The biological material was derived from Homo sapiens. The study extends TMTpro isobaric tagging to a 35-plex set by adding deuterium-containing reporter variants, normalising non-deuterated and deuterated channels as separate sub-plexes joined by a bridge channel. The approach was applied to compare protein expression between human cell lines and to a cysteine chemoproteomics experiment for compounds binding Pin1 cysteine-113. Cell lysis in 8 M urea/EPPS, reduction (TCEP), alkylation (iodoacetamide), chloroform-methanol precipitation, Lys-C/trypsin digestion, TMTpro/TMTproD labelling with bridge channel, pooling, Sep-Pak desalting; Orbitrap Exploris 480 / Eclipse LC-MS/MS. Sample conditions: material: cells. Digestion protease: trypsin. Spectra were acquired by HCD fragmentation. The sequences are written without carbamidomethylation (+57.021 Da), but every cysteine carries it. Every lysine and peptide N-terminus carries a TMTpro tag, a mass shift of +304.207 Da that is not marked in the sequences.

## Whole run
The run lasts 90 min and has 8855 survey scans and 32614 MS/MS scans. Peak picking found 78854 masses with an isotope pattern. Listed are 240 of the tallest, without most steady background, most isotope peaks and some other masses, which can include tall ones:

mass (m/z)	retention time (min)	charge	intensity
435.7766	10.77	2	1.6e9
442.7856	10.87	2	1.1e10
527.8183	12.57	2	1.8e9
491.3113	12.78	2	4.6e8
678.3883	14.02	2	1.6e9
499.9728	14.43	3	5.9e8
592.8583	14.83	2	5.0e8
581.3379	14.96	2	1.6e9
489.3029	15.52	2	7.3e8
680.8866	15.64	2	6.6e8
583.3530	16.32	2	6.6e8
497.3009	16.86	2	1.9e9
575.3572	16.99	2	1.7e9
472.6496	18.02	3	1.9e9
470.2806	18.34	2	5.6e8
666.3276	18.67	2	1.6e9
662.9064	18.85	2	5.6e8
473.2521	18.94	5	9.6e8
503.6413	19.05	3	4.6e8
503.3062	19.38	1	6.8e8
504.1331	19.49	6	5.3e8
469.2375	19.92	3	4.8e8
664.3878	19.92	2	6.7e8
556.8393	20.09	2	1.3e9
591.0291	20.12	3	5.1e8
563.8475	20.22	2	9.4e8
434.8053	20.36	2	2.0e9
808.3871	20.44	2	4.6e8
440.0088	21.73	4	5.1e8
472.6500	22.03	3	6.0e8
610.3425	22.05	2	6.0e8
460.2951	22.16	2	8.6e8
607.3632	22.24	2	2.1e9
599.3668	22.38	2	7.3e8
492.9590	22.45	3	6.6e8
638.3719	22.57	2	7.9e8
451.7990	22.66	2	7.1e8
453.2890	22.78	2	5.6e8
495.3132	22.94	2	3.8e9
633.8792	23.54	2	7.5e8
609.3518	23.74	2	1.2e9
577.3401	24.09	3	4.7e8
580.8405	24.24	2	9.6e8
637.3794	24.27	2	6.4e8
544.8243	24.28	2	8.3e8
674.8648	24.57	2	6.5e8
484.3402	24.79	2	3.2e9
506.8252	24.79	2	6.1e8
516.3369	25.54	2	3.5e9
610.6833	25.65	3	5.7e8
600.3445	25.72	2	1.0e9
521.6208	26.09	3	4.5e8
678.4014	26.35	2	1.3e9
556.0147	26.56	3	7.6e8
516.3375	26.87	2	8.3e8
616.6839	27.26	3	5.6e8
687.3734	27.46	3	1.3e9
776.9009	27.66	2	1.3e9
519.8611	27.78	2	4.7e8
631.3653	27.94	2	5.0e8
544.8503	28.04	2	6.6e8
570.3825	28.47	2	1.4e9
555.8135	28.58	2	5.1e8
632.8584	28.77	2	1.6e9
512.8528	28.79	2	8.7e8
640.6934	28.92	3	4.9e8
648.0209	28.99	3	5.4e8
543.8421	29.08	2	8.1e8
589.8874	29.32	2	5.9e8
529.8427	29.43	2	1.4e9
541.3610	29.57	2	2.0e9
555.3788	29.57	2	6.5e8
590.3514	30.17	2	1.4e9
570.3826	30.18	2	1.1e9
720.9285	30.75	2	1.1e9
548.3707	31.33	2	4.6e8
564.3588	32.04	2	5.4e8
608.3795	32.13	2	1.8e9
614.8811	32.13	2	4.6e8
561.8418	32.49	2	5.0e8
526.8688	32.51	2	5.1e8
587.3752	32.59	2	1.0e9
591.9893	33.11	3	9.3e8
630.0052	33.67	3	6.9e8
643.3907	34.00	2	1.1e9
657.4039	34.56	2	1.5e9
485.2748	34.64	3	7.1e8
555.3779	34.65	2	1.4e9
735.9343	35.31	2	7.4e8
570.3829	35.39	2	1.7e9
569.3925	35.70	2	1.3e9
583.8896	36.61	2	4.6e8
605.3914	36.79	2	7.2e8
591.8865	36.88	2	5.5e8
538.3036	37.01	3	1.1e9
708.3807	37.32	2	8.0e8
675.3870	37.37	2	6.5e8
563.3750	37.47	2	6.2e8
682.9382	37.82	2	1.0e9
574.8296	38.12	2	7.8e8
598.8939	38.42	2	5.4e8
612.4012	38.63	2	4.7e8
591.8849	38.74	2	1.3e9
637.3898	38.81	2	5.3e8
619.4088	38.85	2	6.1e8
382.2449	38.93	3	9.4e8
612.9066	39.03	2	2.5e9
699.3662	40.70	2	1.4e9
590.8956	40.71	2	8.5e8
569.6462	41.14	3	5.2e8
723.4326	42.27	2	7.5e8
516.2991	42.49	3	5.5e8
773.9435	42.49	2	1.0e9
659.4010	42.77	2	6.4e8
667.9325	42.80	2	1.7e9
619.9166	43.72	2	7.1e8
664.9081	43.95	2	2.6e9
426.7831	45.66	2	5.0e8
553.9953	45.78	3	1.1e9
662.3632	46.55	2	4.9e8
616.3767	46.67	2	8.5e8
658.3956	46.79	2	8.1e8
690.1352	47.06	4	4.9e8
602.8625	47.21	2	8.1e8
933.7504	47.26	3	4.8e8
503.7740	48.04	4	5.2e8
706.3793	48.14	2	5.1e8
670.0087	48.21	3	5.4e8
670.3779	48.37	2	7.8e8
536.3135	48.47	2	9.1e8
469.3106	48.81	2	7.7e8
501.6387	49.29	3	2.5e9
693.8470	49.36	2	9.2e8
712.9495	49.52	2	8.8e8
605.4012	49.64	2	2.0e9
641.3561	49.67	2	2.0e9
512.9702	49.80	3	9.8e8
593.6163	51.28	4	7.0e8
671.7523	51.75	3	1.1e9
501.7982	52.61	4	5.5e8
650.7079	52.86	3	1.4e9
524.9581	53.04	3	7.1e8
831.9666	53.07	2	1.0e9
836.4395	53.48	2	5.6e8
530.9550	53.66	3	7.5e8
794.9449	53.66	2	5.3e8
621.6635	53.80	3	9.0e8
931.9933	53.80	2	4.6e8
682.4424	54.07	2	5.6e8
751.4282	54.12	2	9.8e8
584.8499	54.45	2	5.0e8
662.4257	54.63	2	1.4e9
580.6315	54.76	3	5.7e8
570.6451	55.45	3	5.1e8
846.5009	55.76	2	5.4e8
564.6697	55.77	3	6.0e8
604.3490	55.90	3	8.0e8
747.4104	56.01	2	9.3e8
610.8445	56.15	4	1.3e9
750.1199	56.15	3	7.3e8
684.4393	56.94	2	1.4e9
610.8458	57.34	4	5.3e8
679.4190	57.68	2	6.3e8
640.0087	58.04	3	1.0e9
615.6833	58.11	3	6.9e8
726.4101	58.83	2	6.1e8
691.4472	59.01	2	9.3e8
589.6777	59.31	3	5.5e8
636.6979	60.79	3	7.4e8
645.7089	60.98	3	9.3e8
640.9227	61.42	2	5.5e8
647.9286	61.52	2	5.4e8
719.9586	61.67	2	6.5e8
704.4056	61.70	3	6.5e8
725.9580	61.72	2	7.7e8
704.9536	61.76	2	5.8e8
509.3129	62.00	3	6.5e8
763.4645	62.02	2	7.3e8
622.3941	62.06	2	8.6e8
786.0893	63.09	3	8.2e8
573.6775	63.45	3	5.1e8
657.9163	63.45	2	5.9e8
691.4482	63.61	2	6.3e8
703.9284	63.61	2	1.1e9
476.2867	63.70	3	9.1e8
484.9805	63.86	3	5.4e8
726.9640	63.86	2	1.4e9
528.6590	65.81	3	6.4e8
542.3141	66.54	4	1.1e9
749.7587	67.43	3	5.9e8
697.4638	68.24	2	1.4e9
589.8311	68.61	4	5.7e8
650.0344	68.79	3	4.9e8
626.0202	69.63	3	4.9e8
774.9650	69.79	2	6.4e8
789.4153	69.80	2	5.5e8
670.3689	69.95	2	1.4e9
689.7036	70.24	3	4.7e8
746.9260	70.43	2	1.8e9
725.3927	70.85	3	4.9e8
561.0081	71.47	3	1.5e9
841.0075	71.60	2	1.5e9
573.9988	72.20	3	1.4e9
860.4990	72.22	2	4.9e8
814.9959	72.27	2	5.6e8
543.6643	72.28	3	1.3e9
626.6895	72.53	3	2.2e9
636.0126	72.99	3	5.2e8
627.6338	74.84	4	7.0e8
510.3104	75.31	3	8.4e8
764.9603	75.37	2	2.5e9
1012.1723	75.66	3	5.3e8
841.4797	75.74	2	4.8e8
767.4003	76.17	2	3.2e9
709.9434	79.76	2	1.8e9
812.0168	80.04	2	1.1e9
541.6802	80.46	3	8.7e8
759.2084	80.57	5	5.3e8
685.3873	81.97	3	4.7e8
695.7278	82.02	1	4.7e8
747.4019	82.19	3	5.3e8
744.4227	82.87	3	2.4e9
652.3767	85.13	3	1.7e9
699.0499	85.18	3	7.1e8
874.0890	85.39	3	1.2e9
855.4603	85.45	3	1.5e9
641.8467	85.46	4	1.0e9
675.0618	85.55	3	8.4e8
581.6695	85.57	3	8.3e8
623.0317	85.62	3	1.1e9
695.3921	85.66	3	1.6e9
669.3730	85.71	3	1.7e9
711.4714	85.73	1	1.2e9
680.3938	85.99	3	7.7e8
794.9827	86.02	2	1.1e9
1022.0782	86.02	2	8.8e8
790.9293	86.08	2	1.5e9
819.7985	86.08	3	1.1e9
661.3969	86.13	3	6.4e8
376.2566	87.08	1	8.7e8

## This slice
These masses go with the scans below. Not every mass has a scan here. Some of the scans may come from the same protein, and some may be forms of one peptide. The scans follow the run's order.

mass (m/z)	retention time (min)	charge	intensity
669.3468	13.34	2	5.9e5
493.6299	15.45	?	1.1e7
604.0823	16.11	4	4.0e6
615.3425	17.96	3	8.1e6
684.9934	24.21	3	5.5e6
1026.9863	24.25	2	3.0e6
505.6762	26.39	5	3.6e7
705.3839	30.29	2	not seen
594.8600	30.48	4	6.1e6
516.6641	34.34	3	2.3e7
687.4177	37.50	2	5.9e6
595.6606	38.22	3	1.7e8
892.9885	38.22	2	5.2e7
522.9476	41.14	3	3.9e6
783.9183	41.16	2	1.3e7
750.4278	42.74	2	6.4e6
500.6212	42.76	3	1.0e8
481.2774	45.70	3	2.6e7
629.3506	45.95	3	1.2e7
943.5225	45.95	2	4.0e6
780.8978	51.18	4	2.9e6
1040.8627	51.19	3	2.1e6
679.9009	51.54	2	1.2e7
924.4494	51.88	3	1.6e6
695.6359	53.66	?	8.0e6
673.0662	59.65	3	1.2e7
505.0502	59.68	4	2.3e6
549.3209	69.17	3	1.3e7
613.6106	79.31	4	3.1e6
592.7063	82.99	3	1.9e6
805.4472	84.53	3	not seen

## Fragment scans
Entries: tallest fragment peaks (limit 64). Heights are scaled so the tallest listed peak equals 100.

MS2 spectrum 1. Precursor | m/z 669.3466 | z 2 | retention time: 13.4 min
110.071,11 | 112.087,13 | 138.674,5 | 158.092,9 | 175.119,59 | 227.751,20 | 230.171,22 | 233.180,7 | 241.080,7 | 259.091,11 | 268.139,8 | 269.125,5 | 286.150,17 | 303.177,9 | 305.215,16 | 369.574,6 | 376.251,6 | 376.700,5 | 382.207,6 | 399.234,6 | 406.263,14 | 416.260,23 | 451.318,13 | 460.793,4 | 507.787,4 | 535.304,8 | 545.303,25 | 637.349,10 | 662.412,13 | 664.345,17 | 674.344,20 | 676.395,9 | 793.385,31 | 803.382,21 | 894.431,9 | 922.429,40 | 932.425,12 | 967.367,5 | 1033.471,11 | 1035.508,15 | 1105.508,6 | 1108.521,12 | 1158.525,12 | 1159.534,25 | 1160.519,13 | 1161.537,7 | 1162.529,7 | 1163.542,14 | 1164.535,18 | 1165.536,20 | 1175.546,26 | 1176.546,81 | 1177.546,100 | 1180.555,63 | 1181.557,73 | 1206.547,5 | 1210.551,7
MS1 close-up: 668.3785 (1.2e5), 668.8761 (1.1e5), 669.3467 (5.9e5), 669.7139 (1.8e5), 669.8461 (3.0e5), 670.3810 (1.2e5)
Assignments:
- y1+ +R, 175.12
- y2+ +Q, 303.18
- y3+ +L, 416.26
- y4+ +E, 545.30
- y5+ +E, 674.34
- y6+ +E, 803.38
- y7+ +E, 932.43
- b1+ +T, 406.26
- b2+ +E, 535.30
- b3+ +E, 664.35
- b4+ +E, 793.39
- b5+ +E, 922.43
- b6+ +L, 1035.51
- y1-NH3+, 158.09
- y2-NH3+, 286.15
- y3-NH3+, 399.23
- a5+, 894.43
- Imm-R-NH3, 112.09
- cleaved tag, 305.22
Rank 1: TEEEELQR - near certain
From: Outer kinetochore KNL1 complex subunit KNL1 (KNL1, Q8NG31)

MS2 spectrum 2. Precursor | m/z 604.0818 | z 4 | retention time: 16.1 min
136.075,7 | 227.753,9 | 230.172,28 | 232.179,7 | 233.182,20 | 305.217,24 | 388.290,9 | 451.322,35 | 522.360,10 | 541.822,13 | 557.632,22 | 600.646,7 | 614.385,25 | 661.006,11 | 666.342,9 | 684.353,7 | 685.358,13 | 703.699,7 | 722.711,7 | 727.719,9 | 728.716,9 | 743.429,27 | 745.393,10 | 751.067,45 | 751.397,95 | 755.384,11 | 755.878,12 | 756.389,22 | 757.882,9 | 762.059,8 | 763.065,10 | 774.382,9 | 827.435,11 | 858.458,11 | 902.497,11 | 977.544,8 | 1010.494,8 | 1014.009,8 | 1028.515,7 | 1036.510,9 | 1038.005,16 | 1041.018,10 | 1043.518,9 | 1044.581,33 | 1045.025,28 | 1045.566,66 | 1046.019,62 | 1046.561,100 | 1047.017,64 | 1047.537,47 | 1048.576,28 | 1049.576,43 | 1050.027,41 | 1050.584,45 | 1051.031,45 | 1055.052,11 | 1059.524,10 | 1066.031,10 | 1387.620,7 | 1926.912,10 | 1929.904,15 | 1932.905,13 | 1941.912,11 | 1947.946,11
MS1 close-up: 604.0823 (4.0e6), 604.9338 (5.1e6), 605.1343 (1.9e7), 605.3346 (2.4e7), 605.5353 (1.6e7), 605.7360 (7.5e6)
Assignments:
- y1+ +K, 451.32
- y2+ +Y, 614.39
- y3+ +E, 743.43
- y4+ +D, 858.46
- y8++, 666.34
- y10++ +SE, 774.38
- b4++, 541.82
- b9+++, 557.63
- b10+++ +E, 600.65
- b9-NH3++, 827.44
- Imm-Y, 136.08
- cleaved tag, 305.22
Rank 1: KESETSREDEYK - very likely
From: Protein phosphatase 1 regulatory subunit 12A (PPP1R12A, O14974)

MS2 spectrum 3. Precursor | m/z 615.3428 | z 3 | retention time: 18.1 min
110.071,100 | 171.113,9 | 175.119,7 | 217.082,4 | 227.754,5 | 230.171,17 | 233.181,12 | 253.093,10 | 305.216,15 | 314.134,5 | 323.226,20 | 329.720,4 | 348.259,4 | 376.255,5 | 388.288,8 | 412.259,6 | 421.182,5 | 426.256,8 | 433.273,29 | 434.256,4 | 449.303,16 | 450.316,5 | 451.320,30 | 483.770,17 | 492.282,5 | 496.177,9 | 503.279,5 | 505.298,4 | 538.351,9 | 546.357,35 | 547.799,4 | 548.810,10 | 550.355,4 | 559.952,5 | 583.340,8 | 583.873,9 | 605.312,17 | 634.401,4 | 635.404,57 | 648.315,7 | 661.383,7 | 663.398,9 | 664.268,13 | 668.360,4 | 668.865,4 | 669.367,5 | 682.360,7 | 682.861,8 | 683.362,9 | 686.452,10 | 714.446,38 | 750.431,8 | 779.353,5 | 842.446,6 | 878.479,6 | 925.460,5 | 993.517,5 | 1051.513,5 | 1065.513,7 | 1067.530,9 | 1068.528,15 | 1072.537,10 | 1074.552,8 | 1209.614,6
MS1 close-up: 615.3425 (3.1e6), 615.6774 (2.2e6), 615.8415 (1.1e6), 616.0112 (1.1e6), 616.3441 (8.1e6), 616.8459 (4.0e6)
Assignments:
- y1+ +K, 451.32
- y2+ +S, 538.35
- y3+ +P, 635.40
- y4+ +D, 750.43
- y6+ +DQ, 993.52
- b1+ +Q, 433.27
- b2+ +L, 546.36
- b4+ +PA, 714.45
- b5++ +H, 426.26
- b6++ +D, 483.77
- b7++ +Q, 547.80
- b8+ +D, 1209.61
- b8++, 605.31
- a4+, 686.45
- int HD, 253.09
- int PAHD, 421.18
- int HDQD, 496.18
- int PAHDQD, 664.27
- Imm-H, 110.07
- cleaved tag, 305.22
Rank 1: QLPAHDQDPSK - near certain
From: Testin (TES, Q9UGI8)

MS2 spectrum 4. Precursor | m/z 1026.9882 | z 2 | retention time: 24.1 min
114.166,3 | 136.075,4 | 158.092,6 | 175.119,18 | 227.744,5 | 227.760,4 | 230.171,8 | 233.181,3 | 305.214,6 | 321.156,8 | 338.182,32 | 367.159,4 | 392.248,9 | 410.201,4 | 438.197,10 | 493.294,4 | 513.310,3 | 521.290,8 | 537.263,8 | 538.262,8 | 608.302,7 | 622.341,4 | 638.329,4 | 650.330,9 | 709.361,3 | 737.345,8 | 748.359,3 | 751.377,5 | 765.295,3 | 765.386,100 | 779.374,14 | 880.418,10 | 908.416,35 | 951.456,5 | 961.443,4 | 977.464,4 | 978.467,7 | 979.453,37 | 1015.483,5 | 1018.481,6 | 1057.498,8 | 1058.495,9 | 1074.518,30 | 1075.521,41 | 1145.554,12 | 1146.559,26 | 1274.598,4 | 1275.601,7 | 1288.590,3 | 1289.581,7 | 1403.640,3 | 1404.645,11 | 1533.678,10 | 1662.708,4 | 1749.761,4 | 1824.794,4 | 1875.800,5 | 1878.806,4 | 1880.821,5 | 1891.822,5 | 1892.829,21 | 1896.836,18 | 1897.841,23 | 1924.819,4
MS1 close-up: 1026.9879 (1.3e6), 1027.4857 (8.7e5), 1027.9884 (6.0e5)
Assignments:
- y1+ +R, 175.12
- y2+ +Y, 338.18
- y4+ +AE, 538.26
- y7+ +GAV, 765.39
- y8+ +D, 880.42
- y9+ +P, 977.46
- y10+ +P, 1074.52
- y11+ +A, 1145.55
- y12+ +E, 1274.60
- y13+ +E, 1403.64
- b1+ +S, 392.25
- b2+ +E, 521.29
- b3+ +E, 650.33
- b4+ +E, 779.37
- b5+ +E, 908.42
- b6+ +A, 979.45
- b9+ +PPD, 1288.59
- y1-NH3+, 158.09
- y2-NH3+, 321.16
- y7-NH3+, 748.36
- y10-NH3+, 1057.50
- b6-H2O+, 961.44
- b7-H2O+, 1058.50
- a2+, 493.29
- a3+, 622.34
- a4+, 751.38
- a6+, 951.46
- prec-NH3++, 1018.48
- int PPDG, 367.16
- int PPDGA, 438.20
- int PPDGAV, 537.26
- Imm-Y, 136.08
- cleaved tag, 305.21
Rank 1: SEEEEAPPDGAVAEYR - near certain
From: Spliceosome-associated protein CWC27 homolog (CWC27, Q6UX04)

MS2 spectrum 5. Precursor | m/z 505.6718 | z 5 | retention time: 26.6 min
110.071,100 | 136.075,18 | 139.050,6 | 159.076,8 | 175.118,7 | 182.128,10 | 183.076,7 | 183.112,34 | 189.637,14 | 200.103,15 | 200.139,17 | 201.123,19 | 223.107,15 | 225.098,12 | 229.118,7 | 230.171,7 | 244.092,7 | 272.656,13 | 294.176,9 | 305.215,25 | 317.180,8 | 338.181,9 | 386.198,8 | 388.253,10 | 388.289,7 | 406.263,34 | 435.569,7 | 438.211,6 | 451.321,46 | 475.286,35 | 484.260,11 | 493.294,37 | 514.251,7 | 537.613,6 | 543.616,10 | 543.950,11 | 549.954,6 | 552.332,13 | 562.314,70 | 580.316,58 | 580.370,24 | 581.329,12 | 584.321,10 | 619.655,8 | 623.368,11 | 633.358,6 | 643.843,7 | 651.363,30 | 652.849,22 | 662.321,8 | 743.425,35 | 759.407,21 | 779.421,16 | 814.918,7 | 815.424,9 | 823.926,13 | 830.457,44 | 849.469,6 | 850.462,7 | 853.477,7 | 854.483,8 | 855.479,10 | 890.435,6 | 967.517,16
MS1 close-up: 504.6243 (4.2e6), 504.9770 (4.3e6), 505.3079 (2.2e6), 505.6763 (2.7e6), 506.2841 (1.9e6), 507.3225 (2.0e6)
Assignments:
- y1+ +K, 451.32
- y3+ +YE, 743.43
- y4+ +S, 830.46
- y5+ +H, 967.52
- y5++, 484.26
- y7++ +SL, 584.32
- y8++ +H, 652.85
- y8+++, 435.57
- y11++ +GGV, 759.41
- y12++ +E, 823.93
- b1+ +T, 406.26
- b2+ +S, 493.29
- b4+ +SA, 651.36
- b5+ +Q, 779.42
- y8-H2O++, 643.84
- y12-H2O++, 814.92
- b2-H2O+, 475.29
- b3-H2O+, 562.31
- b4-H2O+, 633.36
- a3+, 552.33
- a4+, 623.37
- int SA, 159.08
- int SL-H2O, 183.11
- int AQ, 200.10
- int SL, 201.12
- int HS, 225.10
- int VE, 229.12
- int EGG, 244.09
- int HSL, 338.18
- Imm-H, 110.07
- Imm-Y, 136.08
- cleaved tag, 305.22
- y12-H2O++ M+1, 815.42
Rank 1: TSSAQVEGGVHSLHSYEK - near certain
From: Inosine-5'-monophosphate dehydrogenase 2 (IMPDH2, P12268)

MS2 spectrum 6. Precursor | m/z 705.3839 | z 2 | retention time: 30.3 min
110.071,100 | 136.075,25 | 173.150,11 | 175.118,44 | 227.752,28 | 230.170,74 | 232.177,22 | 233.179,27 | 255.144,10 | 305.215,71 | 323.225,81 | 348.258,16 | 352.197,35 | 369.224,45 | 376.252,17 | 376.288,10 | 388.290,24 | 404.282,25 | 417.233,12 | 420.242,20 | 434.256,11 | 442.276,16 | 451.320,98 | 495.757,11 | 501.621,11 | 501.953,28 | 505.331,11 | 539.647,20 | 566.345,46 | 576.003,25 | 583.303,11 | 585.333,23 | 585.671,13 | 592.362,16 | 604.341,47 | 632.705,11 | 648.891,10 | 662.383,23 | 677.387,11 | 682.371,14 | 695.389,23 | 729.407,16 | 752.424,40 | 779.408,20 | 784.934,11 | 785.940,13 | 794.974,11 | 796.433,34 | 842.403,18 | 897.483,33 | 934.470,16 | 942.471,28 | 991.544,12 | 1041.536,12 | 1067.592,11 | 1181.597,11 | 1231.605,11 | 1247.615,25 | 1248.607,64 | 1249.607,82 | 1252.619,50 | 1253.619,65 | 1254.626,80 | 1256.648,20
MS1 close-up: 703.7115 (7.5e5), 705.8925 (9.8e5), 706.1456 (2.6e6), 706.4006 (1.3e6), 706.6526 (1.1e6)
Assignments:
- y1+ +R, 175.12
- y3+ +PP, 369.22
- b1+ +A, 376.25
- b6+, 779.41
- b7+ +Y, 942.47
- b8+ +V, 1041.54
- y2-NH3+, 255.14
- y3-NH3+, 352.20
- a1+, 348.26
- Imm-Y, 136.08
- cleaved tag, 305.22
Rank 1: AAGMGSYVPPR - very likely
From: Zinc finger protein 593 (ZNF593, O00488)

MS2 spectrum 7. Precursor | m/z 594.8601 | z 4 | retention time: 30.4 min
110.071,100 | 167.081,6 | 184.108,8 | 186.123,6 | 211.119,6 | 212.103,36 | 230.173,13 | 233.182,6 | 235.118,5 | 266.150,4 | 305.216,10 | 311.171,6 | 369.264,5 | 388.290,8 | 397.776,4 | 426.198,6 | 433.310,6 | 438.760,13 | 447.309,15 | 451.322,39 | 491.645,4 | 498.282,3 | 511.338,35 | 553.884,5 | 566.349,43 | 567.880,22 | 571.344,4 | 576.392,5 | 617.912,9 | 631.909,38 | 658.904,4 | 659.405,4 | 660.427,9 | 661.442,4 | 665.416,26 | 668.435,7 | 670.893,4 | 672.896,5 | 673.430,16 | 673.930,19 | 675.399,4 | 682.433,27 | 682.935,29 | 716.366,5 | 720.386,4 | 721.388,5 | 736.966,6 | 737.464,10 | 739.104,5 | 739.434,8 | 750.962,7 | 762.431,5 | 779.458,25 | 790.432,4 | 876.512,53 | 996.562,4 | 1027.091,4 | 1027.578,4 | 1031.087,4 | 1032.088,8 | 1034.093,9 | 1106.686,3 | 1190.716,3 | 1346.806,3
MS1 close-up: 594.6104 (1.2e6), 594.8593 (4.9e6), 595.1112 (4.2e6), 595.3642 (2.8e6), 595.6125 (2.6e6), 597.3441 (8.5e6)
Assignments:
- y1+ +K, 451.32
- y2+ +D, 566.35
- y3+ +V, 665.42
- y4+ +N, 779.46
- y5+ +P, 876.51
- y5++, 438.76
- b1++ +K, 369.26
- b2++ +G, 397.78
- b3++ +V, 447.31
- b4++ +Q, 511.34
- b5++ +L, 567.88
- b6++ +Q, 631.91
- b7++ +T, 682.43
- b8++ +H, 750.96
- b10+++ +PN, 571.34
- y1-H2O+, 433.31
- y4-NH3+, 762.43
- y6-H2O++, 498.28
- b7-H2O++, 673.43
- int PN-CO, 184.11
- int PN, 212.10
- int HP, 235.12
- int PNV, 311.17
- int PNVD, 426.20
- Imm-H, 110.07
- cleaved tag, 305.22
- b7-H2O++ M+1, 673.93
- b7++ M+1, 682.94
Rank 1: KGVQLQTHPNVDK - near certain
From: Coatomer subunit delta (ARCN1, P48444)

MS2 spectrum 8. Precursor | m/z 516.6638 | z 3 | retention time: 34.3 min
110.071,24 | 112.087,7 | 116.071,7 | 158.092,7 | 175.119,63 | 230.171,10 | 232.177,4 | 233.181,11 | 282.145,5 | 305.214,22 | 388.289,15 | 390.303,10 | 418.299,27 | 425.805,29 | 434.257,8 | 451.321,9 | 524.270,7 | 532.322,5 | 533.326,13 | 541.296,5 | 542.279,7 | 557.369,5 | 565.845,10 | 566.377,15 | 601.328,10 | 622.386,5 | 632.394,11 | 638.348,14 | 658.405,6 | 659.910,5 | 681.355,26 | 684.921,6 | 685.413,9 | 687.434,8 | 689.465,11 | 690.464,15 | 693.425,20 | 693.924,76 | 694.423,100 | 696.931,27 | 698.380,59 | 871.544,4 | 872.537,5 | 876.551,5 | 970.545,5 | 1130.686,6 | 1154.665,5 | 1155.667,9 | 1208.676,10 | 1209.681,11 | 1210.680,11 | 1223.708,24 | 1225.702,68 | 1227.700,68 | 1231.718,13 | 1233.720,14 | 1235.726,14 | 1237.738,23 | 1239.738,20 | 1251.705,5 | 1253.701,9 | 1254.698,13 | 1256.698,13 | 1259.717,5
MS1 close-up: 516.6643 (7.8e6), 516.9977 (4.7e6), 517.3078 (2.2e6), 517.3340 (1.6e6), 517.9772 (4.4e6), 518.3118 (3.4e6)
Assignments:
- y1+ +R, 175.12
- y5+, 601.33
- y6+ +P, 698.38
- y7+ +K, 1130.69
- y7++, 565.85
- b1+ +I, 418.30
- b2++ +K, 425.81
- b5++ +PPS, 566.38
- b7++ +IE, 687.43
- y1-NH3+, 158.09
- y6-NH3+, 681.36
- b5-H2O++, 557.37
- a1+, 390.30
- int PPS, 282.15
- int PPSIE, 524.27
- Imm-R-NH3, 112.09
- cleaved tag, 305.21
Rank 1: IKPPSIER - near certain
From: MAGUK p55 subfamily member 7 (MPP7, Q5T2T1)

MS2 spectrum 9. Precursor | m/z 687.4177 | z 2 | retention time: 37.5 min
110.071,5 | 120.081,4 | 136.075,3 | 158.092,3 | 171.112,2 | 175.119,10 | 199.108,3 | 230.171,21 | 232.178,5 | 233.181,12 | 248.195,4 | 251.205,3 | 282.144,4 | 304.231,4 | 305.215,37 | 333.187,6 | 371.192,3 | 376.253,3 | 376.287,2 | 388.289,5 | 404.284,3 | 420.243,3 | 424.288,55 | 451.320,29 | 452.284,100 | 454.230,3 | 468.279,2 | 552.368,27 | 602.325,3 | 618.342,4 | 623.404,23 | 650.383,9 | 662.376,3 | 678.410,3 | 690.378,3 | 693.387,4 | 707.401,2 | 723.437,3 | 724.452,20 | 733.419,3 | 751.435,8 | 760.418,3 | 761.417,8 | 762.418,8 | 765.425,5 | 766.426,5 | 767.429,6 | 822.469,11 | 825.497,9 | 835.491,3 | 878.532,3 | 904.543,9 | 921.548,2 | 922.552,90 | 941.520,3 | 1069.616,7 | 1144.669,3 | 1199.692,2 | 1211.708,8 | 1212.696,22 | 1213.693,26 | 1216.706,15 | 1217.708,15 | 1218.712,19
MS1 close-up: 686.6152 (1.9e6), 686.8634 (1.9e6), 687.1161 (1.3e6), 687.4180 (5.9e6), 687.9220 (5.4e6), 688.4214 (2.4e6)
Assignments:
- y1+ +K, 451.32
- y2+ +T, 552.37
- y3+ +A, 623.40
- y4+ +T, 724.45
- y5+ +T, 825.50
- y6+ +P, 922.55
- b1+ +F, 452.28
- b3+ +PT, 650.38
- b4+ +T, 751.44
- b5+ +A, 822.47
- y6-H2O+, 904.54
- b4-H2O+, 733.42
- a1+, 424.29
- a4+, 723.44
- prec-H2O++, 678.41
- int PT-CO, 171.11
- int PT, 199.11
- int PTTA, 371.19
- Imm-F, 120.08
- cleaved tag, 305.22
Rank 1: FPTTATK - near certain
From: Protein phosphatase 1 regulatory subunit 12A (PPP1R12A, O14974)

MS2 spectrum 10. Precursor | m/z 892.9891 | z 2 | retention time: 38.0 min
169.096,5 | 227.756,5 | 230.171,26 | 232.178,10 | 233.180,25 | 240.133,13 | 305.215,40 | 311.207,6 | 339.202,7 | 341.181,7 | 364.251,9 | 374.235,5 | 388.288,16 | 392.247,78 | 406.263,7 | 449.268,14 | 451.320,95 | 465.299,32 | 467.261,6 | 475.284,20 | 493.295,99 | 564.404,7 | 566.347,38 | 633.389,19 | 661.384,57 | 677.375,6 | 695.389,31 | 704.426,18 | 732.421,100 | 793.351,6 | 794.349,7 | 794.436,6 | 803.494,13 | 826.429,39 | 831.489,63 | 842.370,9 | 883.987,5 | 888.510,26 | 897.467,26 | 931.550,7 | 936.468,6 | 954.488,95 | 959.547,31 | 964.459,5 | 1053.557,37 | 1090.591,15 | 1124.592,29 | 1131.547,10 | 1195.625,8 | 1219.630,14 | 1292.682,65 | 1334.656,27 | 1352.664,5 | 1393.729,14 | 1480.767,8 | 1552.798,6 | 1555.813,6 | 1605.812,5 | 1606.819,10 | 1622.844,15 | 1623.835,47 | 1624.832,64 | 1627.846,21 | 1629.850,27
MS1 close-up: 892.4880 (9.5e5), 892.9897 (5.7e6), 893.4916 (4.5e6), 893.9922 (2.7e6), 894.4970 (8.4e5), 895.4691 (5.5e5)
Assignments:
- y1+ +K, 451.32
- y2+ +D, 566.35
- y3+ +E, 695.39
- y4+ +M, 826.43
- y5+ +A, 897.47
- y6+ +G, 954.49
- y7+ +V, 1053.56
- y8+ +A, 1124.59
- y9+ +A, 1195.63
- y10+ +P, 1292.68
- y11+ +T, 1393.73
- b1+ +S, 392.25
- b2+ +T, 493.30
- b4+ +PA, 661.38
- b5+ +A, 732.42
- b6+ +V, 831.49
- b7+ +G, 888.51
- b8+ +A, 959.55
- b9+ +M, 1090.59
- b10+ +E, 1219.63
- b11+ +D, 1334.66
- y3-H2O+, 677.38
- b2-H2O+, 475.28
- a1+, 364.25
- a2+, 465.30
- a4+, 633.39
- a5+, 704.43
- a6+, 803.49
- a8+, 931.55
- prec-H2O++, 883.99
- int PA, 169.10
- int PAA, 240.13
- int PAAV, 339.20
- int TPAA, 341.18
- int PAAVGA, 467.26
- cleaved tag, 305.22
Rank 1: STPAAVGAMEDK - near certain
From: Testin (TES, Q9UGI8)

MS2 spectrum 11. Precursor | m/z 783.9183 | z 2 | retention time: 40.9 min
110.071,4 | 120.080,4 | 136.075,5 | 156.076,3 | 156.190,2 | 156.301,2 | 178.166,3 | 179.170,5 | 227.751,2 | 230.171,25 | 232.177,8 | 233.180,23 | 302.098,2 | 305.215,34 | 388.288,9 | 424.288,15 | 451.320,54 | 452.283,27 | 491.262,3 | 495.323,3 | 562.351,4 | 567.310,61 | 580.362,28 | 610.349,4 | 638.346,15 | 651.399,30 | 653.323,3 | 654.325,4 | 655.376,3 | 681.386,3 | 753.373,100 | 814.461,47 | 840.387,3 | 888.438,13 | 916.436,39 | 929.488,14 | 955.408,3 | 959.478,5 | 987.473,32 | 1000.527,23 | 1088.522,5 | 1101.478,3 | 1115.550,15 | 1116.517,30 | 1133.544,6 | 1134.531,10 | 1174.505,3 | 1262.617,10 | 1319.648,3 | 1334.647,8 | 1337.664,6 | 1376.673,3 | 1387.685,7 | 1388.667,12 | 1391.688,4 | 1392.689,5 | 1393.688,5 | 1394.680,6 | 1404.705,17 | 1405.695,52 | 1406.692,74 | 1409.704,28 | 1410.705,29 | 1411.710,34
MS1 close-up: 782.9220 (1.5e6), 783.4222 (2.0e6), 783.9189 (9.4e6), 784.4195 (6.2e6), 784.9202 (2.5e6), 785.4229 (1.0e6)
Assignments:
- y1+ +K, 451.32
- y2+ +E, 580.36
- y3+ +A, 651.40
- y4+ +Y, 814.46
- y5+ +D, 929.49
- y6+ +A, 1000.53
- y7+ +D, 1115.55
- b1+ +F, 452.28
- b2+ +D, 567.31
- b3+ +A, 638.35
- b4+ +D, 753.37
- b5+ +Y, 916.44
- b6+ +A, 987.47
- b7+ +E, 1116.52
- y2-H2O+, 562.35
- a1+, 424.29
- a3+, 610.35
- a5+, 888.44
- a6+, 959.48
- a7+, 1088.52
- int DAD, 302.10
- Imm-F, 120.08
- Imm-Y, 136.08
- cleaved tag, 305.22
Rank 1: FDADYAEK - near certain
From: Sulfotransferase 1A1 (SULT1A1, P50225) (or a close relative)

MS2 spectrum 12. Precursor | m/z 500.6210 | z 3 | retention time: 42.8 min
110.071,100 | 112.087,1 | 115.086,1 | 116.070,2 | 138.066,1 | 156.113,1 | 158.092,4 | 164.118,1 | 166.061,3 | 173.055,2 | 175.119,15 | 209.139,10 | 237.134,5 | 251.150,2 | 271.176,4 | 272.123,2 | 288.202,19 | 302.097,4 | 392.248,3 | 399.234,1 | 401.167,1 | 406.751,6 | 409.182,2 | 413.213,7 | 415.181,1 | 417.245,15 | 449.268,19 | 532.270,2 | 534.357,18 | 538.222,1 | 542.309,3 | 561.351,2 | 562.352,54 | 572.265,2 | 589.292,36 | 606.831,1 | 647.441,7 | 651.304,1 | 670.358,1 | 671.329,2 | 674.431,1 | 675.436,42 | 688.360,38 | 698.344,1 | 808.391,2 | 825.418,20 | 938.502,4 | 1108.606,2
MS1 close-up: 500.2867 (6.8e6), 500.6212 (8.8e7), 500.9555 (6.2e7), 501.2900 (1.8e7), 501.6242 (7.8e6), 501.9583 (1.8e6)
Assignments:
- y1+ +R, 175.12
- y2+ +L, 288.20
- y3+ +E, 417.25
- y4+ +D, 532.27
- y5+ +G, 589.29
- y6+ +V, 688.36
- y7+ +H, 825.42
- y7++, 413.21
- y8+ +I, 938.50
- y10+ +GL, 1108.61
- b1+ +S, 392.25
- b2+ +G, 449.27
- b3+ +L, 562.35
- b4+ +I, 675.44
- b5++ +H, 406.75
- b8++ +VGD, 542.31
- b9++ +E, 606.83
- y1-NH3+, 158.09
- y2-NH3+, 271.18
- y3-H2O+, 399.23
- y5-NH3+, 572.27
- y6-H2O+, 670.36
- y6-NH3+, 671.33
- y7-NH3+, 808.39
- a3+, 534.36
- a4+, 647.44
- int GD, 173.06
- int HV-CO, 209.14
- int HV, 237.13
- int IH, 251.15
- int VGD, 272.12
- int GDE, 302.10
- int VGDE, 401.17
- int HVGD, 409.18
- int GDEL, 415.18
- Imm-H, 110.07
- Imm-R-NH3, 112.09
Rank 1: SGLIHVGDELR - near certain
From: MAGUK p55 subfamily member 7 (MPP7, Q5T2T1)

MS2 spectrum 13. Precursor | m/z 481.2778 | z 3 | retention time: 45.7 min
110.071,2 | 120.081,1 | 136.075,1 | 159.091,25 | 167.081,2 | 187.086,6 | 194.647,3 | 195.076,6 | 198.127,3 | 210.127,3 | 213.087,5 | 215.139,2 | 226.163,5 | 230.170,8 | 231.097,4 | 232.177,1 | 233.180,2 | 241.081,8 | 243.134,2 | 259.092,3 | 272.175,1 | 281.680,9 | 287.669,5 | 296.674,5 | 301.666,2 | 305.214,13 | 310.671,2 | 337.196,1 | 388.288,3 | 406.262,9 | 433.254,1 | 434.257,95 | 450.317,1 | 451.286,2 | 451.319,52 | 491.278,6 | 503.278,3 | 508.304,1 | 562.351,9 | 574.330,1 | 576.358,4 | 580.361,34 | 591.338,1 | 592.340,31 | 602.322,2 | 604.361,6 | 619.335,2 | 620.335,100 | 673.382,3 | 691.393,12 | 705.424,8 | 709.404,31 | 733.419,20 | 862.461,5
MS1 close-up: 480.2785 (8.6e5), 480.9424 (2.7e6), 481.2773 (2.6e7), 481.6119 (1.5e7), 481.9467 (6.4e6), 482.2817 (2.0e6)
Assignments:
- y1+ +K, 451.32
- y1++, 226.16
- y2+ +E, 580.36
- y3+ +E, 709.40
- b3+ +MPS, 620.34
- b4+ +I, 733.42
- b5+ +E, 862.46
- y2-H2O+, 562.35
- y2-H2O++, 281.68
- y3-H2O+, 691.39
- b3-H2O+, 602.32
- a3+, 592.34
- a4+, 705.42
- int IE-CO, 215.14
- int EE-CO, 231.10
- int EE-H2O, 241.08
- int IE, 243.13
- int EE, 259.09
- cleaved tag, 305.21
Rank 1: MPSIEEK - toss-up
From: Zinc finger protein 462 (ZNF462, Q96JM2), if the peptide is right

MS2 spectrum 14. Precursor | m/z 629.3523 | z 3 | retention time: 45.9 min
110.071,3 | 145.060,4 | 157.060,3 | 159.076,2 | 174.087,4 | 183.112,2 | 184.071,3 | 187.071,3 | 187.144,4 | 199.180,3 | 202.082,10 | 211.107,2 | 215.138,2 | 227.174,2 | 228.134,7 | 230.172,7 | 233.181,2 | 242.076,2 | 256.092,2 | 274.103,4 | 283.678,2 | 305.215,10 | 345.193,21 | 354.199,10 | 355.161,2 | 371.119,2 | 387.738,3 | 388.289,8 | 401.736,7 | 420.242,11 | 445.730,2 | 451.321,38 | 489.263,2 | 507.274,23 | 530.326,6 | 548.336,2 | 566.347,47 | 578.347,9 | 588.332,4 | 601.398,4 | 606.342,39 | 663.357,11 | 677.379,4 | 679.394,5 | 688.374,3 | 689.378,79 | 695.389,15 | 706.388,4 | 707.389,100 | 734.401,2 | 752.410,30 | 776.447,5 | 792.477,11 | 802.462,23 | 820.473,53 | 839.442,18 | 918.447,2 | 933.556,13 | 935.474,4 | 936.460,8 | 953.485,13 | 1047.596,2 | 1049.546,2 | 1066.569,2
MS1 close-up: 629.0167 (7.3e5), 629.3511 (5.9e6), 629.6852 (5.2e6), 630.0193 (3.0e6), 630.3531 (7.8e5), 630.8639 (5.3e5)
Assignments:
- y1+ +K, 451.32
- y2+ +D, 566.35
- y2++, 283.68
- y3+ +E, 695.39
- y4+ +G, 752.41
- y5+ +S, 839.44
- y6+ +N, 953.49
- y7+ +L, 1066.57
- b1+ +D, 420.24
- b2+ +S, 507.27
- b3+ +V, 606.34
- b4+ +T, 707.39
- b5+ +I, 820.47
- b6+ +L, 933.56
- b7+ +N, 1047.60
- y2-H2O+, 548.34
- y3-H2O+, 677.38
- y4-H2O+, 734.40
- y6-H2O+, 935.47
- y6-NH3+, 936.46
- y7-NH3+, 1049.55
- b2-H2O+, 489.26
- b3-H2O+, 588.33
- b4-H2O+, 689.38
- b5-H2O+, 802.46
- a3+, 578.35
- a4+, 679.39
- a5+, 792.48
- int SG, 145.06
- int GE-CO, 159.08
- int NS-CO, 174.09
- int NS-H2O, 184.07
- int GE, 187.07
- int TI-CO, 187.14
- int IL-CO, 199.18
- int NS, 202.08
- int TI, 215.14
- int IL, 227.17
- int LN, 228.13
- int SGE-H2O, 256.09
- int SGE, 274.10
- cleaved tag, 305.22
Rank 1: DSVTILNSGEDK - near certain
From: Inositol polyphosphate 5-phosphatase OCRL (OCRL, Q01968)

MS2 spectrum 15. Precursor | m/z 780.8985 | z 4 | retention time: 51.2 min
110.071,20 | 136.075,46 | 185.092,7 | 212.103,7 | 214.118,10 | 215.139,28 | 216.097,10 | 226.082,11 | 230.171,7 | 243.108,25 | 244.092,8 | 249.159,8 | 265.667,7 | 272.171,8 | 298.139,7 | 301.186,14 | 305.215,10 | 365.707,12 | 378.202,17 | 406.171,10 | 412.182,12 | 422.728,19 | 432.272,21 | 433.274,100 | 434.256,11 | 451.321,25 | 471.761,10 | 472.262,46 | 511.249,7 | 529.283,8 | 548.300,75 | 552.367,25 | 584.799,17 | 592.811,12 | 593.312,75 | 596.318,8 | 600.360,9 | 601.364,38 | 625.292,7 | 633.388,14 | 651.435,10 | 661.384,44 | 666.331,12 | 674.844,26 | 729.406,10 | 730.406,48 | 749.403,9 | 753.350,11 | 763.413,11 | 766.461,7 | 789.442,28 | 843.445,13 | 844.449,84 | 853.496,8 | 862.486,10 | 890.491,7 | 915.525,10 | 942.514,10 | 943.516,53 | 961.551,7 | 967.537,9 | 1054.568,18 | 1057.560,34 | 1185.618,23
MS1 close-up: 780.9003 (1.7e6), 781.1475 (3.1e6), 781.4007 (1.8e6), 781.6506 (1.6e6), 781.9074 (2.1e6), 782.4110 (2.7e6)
Assignments:
- y1+ +K, 451.32
- y2+ +T, 552.37
- y3+ +V, 651.44
- y4+ +D, 766.46
- y5+ +S, 853.50
- y6+ +N, 967.54
- y7+ +S, 1054.57
- y8++ +H, 596.32
- b1+ +E, 434.26
- b2+ +N, 548.30
- b3+ +I, 661.38
- b4+ +Q, 789.44
- b5+ +T, 890.49
- a3+, 633.39
- Imm-H, 110.07
- Imm-Y, 136.08
- cleaved tag, 305.22
Rank 1: ENIQTTNYNTALDFHSNSDVTK - near certain
From: Outer kinetochore KNL1 complex subunit KNL1 (KNL1, Q8NG31)

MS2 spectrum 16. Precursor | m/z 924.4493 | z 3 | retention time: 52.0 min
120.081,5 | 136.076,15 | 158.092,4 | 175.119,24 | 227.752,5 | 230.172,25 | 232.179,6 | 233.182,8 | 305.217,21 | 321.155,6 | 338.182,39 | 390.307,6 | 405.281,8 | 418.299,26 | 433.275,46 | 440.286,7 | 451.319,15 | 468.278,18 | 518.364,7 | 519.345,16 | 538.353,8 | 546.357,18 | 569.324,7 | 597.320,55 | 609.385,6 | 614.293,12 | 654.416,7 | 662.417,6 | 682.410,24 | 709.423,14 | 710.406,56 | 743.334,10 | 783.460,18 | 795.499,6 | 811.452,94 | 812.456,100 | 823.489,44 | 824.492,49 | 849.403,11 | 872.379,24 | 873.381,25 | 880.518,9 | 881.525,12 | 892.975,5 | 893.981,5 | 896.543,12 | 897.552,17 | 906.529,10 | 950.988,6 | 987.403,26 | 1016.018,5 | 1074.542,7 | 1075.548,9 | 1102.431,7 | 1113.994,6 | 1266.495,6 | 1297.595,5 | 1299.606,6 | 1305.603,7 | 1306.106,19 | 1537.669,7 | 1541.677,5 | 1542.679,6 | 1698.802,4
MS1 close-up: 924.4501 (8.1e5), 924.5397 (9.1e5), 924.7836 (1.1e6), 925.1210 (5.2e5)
Assignments:
- y1+ +R, 175.12
- y2+ +Y, 338.18
- y4+ +FE, 614.29
- y5+ +E, 743.33
- y6+ +E, 872.38
- y7+ +D, 987.40
- y8+ +D, 1102.43
- y10++ +KY, 849.40
- b1+ +Q, 433.28
- b2+ +I, 546.36
- b3+ +Y, 709.42
- b6+ +YSD, 1074.54
- b9++ +KYD, 892.98
- y1-NH3+, 158.09
- y2-NH3+, 321.16
- a1+, 405.28
- a2+, 518.36
- Imm-F, 120.08
- Imm-Y, 136.08
- cleaved tag, 305.22
- y6+ M+1, 873.38
- b6+ M+1, 1075.55
Rank 1: QIYYSDKYDDEEFEYR - near certain
From: Cyclin-dependent kinases regulatory subunit 1 (CKS1B, P61024)

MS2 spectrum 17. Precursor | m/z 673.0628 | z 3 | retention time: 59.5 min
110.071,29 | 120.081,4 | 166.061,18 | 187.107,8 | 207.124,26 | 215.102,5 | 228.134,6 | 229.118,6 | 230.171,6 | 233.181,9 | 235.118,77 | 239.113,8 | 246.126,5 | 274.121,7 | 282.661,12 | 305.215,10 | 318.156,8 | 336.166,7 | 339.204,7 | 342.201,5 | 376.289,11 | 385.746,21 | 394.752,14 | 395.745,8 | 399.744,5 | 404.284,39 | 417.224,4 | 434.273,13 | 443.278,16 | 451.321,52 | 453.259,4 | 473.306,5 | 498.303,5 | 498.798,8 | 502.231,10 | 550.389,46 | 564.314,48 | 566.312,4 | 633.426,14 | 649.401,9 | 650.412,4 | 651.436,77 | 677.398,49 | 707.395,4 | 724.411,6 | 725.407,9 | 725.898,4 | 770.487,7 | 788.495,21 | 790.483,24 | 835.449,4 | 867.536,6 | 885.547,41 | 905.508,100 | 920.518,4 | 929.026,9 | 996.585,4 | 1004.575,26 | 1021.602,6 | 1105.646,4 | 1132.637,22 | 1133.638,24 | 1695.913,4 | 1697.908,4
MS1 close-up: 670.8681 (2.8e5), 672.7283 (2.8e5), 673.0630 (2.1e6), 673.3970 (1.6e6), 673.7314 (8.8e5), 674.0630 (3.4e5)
Assignments:
- y1+ +K, 451.32
- y2+ +V, 550.39
- y3+ +T, 651.44
- y4+ +H, 788.50
- y4++, 394.75
- y5+ +P, 885.55
- y5++, 443.28
- b1+ +V, 404.28
- b2+ +C, 564.31
- b3+ +L, 677.40
- b4+ +L, 790.48
- b5+ +D, 905.51
- b6+ +V, 1004.58
- b7+ +Q, 1132.64
- y3-H2O+, 633.43
- y4-H2O+, 770.49
- y4-H2O++, 385.75
- y5-H2O+, 867.54
- y5-H2O++, 434.27
- y6-NH3+, 996.59
- y6-H2O++, 498.30
- y6-NH3++, 498.80
- a1+, 376.29
- a3+, 649.40
- int DV-CO, 187.11
- int PH-CO, 207.12
- int DV, 215.10
- int VQ, 228.13
- int LD, 229.12
- int PH, 235.12
- int HT, 239.11
- int CL-CO, 246.13
- int CL, 274.12
- int PHT-H2O, 318.16
- int PHT, 336.17
- int LLD, 342.20
- int CLLD, 502.23
- Imm-H, 110.07
- cleaved tag, 305.22
- b7+ M+1, 1133.64
Rank 1: VCLLDVQPHTVK - near certain
From: MAGUK p55 subfamily member 7 (MPP7, Q5T2T1)

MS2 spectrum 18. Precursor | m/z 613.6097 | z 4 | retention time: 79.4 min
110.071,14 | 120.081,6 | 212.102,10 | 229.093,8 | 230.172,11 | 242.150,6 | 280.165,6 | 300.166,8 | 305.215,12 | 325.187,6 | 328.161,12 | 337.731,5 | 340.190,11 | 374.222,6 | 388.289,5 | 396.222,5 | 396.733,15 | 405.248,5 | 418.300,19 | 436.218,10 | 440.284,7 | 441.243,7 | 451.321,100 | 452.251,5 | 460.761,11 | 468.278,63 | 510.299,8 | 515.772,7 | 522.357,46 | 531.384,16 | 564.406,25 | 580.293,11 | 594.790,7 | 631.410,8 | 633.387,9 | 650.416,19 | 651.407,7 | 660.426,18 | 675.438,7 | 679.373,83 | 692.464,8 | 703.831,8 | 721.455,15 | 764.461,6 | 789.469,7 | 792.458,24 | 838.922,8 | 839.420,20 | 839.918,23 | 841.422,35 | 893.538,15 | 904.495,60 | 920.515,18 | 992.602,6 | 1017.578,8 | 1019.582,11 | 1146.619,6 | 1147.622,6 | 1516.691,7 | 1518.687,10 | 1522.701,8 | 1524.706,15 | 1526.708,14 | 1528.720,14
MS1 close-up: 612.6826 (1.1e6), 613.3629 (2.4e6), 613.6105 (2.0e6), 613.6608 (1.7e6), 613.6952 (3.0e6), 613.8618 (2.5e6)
Assignments:
- y1+ +K, 451.32
- y2+ +A, 522.36
- y3+ +Q, 650.42
- y4+ +A, 721.46
- y6+ +TA, 893.54
- y7+ +V, 992.60
- b1+ +Y, 468.28
- b3+ +PN, 679.37
- b4+ +L, 792.46
- b5+ +Q, 920.52
- b6+ +V, 1019.58
- y3-NH3+, 633.39
- a1+, 440.28
- a4+, 764.46
- int PN, 212.10
- int GGN, 229.09
- int LQ, 242.15
- int PNL, 325.19
- int GGNV, 328.16
- cleaved tag, 305.22
Rank 1: YPNLQVIGGNVVTAAQAK - near certain
From: Inosine-5'-monophosphate dehydrogenase 2 (IMPDH2, P12268)

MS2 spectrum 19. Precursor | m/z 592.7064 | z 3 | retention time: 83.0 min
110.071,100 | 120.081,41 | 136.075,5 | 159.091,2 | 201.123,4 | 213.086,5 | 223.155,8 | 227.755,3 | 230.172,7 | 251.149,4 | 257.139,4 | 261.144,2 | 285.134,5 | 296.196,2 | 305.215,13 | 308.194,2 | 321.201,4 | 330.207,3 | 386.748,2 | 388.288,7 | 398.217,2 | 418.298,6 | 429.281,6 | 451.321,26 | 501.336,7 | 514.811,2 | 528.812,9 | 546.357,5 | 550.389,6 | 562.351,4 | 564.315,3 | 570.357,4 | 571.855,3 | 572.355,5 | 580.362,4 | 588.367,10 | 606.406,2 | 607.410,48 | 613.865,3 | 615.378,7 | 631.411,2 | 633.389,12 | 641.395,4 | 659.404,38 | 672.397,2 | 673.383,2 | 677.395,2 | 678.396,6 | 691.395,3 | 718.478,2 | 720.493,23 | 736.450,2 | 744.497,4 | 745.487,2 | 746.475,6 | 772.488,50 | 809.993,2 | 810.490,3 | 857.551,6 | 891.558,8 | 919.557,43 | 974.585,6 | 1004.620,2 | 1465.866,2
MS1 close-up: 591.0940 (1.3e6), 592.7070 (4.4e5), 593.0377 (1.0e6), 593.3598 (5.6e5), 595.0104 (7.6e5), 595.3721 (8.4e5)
Assignments:
- y1+ +K, 451.32
- y2+ +V, 550.39
- y3+ +G, 607.41
- y4+ +I, 720.49
- y5+ +H, 857.55
- y5++, 429.28
- y6+ +F, 1004.62
- b2+ +PV, 501.34
- b3+ +S, 588.37
- b4+ +A, 659.40
- b5+ +L, 772.49
- b6+ +F, 919.56
- b7++ +H, 528.81
- b9++ +IG, 613.87
- b3-H2O+, 570.36
- b4-H2O+, 641.40
- a4+, 631.41
- a5+, 744.50
- a6+, 891.56
- int HI-CO, 223.16
- int HI, 251.15
- int FH-CO, 257.14
- int FH, 285.13
- int LFH, 398.22
- Imm-H, 110.07
- Imm-F, 120.08
- cleaved tag, 305.22
Rank 1: PVSALFHIGVK - near certain
From: Inositol polyphosphate 5-phosphatase OCRL (OCRL, Q01968)

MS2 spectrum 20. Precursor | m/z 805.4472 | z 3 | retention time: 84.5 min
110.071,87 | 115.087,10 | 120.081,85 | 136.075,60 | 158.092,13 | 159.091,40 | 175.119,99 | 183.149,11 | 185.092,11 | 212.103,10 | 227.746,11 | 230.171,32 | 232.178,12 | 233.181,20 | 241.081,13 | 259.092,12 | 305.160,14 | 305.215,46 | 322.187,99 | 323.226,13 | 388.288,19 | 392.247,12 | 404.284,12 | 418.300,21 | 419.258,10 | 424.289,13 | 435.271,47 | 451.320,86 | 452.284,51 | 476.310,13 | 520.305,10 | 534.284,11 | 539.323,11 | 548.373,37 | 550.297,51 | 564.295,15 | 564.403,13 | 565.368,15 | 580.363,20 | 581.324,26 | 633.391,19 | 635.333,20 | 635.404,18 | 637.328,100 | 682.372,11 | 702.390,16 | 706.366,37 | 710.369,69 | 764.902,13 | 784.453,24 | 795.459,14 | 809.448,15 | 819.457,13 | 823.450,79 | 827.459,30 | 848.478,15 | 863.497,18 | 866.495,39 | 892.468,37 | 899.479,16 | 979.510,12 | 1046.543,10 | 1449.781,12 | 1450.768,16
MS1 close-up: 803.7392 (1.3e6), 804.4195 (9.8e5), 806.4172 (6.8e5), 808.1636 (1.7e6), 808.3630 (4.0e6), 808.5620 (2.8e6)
Assignments:
- y1+ +K, 451.32
- y2+ +P, 548.37
- y3+ +S, 635.40
- y5+ +PM, 863.50
- b3+ +GSA, 520.31
- b4+ +L, 633.39
- b6+ +SQ, 848.48
- Imm-F, 120.08
- cleaved tag, 305.22
Rank 1: GSALSQLSFEVGAPMSPK - very likely
From: Zinc finger protein 462 (ZNF462, Q96JM2)

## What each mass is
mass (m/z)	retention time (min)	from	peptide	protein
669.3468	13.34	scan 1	TEEEELQR	KNL1
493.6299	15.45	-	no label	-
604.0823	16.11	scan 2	KESETSREDEYK	PPP1R12A
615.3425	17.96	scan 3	QLPAHDQDPSK	TES
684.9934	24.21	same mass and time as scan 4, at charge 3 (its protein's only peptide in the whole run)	SEEEEAPPDGAVAEYR	CWC27 (rests on one peptide)
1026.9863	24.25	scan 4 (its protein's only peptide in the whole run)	SEEEEAPPDGAVAEYR	CWC27 (rests on one peptide)
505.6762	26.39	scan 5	TSSAQVEGGVHSLHSYEK	IMPDH2
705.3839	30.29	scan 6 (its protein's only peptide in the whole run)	AAGMGSYVPPR	ZNF593 (rests on one peptide)
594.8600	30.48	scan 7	KGVQLQTHPNVDK	ARCN1
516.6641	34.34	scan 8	IKPPSIER	MPP7
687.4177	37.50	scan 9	FPTTATK	PPP1R12A
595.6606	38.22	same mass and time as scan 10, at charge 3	STPAAVGAMEDK	TES
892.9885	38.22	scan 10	STPAAVGAMEDK	TES
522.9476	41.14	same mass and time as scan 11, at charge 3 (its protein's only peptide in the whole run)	FDADYAEK	SULT1A1 (or a close relative) (rests on one peptide)
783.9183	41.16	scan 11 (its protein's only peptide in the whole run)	FDADYAEK	SULT1A1 (or a close relative) (rests on one peptide)
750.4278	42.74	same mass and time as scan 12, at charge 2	SGLIHVGDELR	MPP7
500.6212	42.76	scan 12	SGLIHVGDELR	MPP7
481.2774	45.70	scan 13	MPSIEEK (uncertain)	ZNF462, if the peptide is right
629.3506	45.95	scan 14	DSVTILNSGEDK	OCRL
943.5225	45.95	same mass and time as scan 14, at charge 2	DSVTILNSGEDK	OCRL
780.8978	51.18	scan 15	ENIQTTNYNTALDFHSNSDVTK	KNL1
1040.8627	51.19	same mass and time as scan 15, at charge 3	ENIQTTNYNTALDFHSNSDVTK	KNL1
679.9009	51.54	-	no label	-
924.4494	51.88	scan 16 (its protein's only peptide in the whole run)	QIYYSDKYDDEEFEYR	CKS1B (rests on one peptide)
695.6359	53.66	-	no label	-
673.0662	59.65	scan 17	VCLLDVQPHTVK	MPP7
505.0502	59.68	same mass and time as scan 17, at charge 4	VCLLDVQPHTVK	MPP7
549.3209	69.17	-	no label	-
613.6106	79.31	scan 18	YPNLQVIGGNVVTAAQAK	IMPDH2
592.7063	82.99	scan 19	PVSALFHIGVK	OCRL
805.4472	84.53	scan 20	GSALSQLSFEVGAPMSPK	ZNF462

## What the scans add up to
- Scans 1 and 15: 2 peptides of Outer kinetochore KNL1 complex subunit KNL1 (KNL1, Q8NG31). These scans cover residues 1535-1556 and 2090-2097 of its 2342 residues.
- Scans 2 and 9: 2 peptides of Protein phosphatase 1 regulatory subunit 12A (PPP1R12A, O14974). These scans cover residues 414-420 and 744-755 of its 1030 residues.
- Scans 3 and 10: 2 peptides of Testin (TES, Q9UGI8). These scans cover residues 153-163 and 214-225 of its 421 residues.
- Scans 5 and 18: 2 peptides of Inosine-5'-monophosphate dehydrogenase 2 (IMPDH2, P12268). These scans cover residues 294-311 and 494-511 of its 514 residues.
- Scans 8, 12 and 17: 3 peptides of MAGUK p55 subfamily member 7 (MPP7, Q5T2T1). These scans cover residues 176-186, 461-472 and 486-493 of its 576 residues.
- Scans 14 and 19: 2 peptides of Inositol polyphosphate 5-phosphatase OCRL (OCRL, Q01968). These scans cover residues 526-536 and 641-652 of its 901 residues.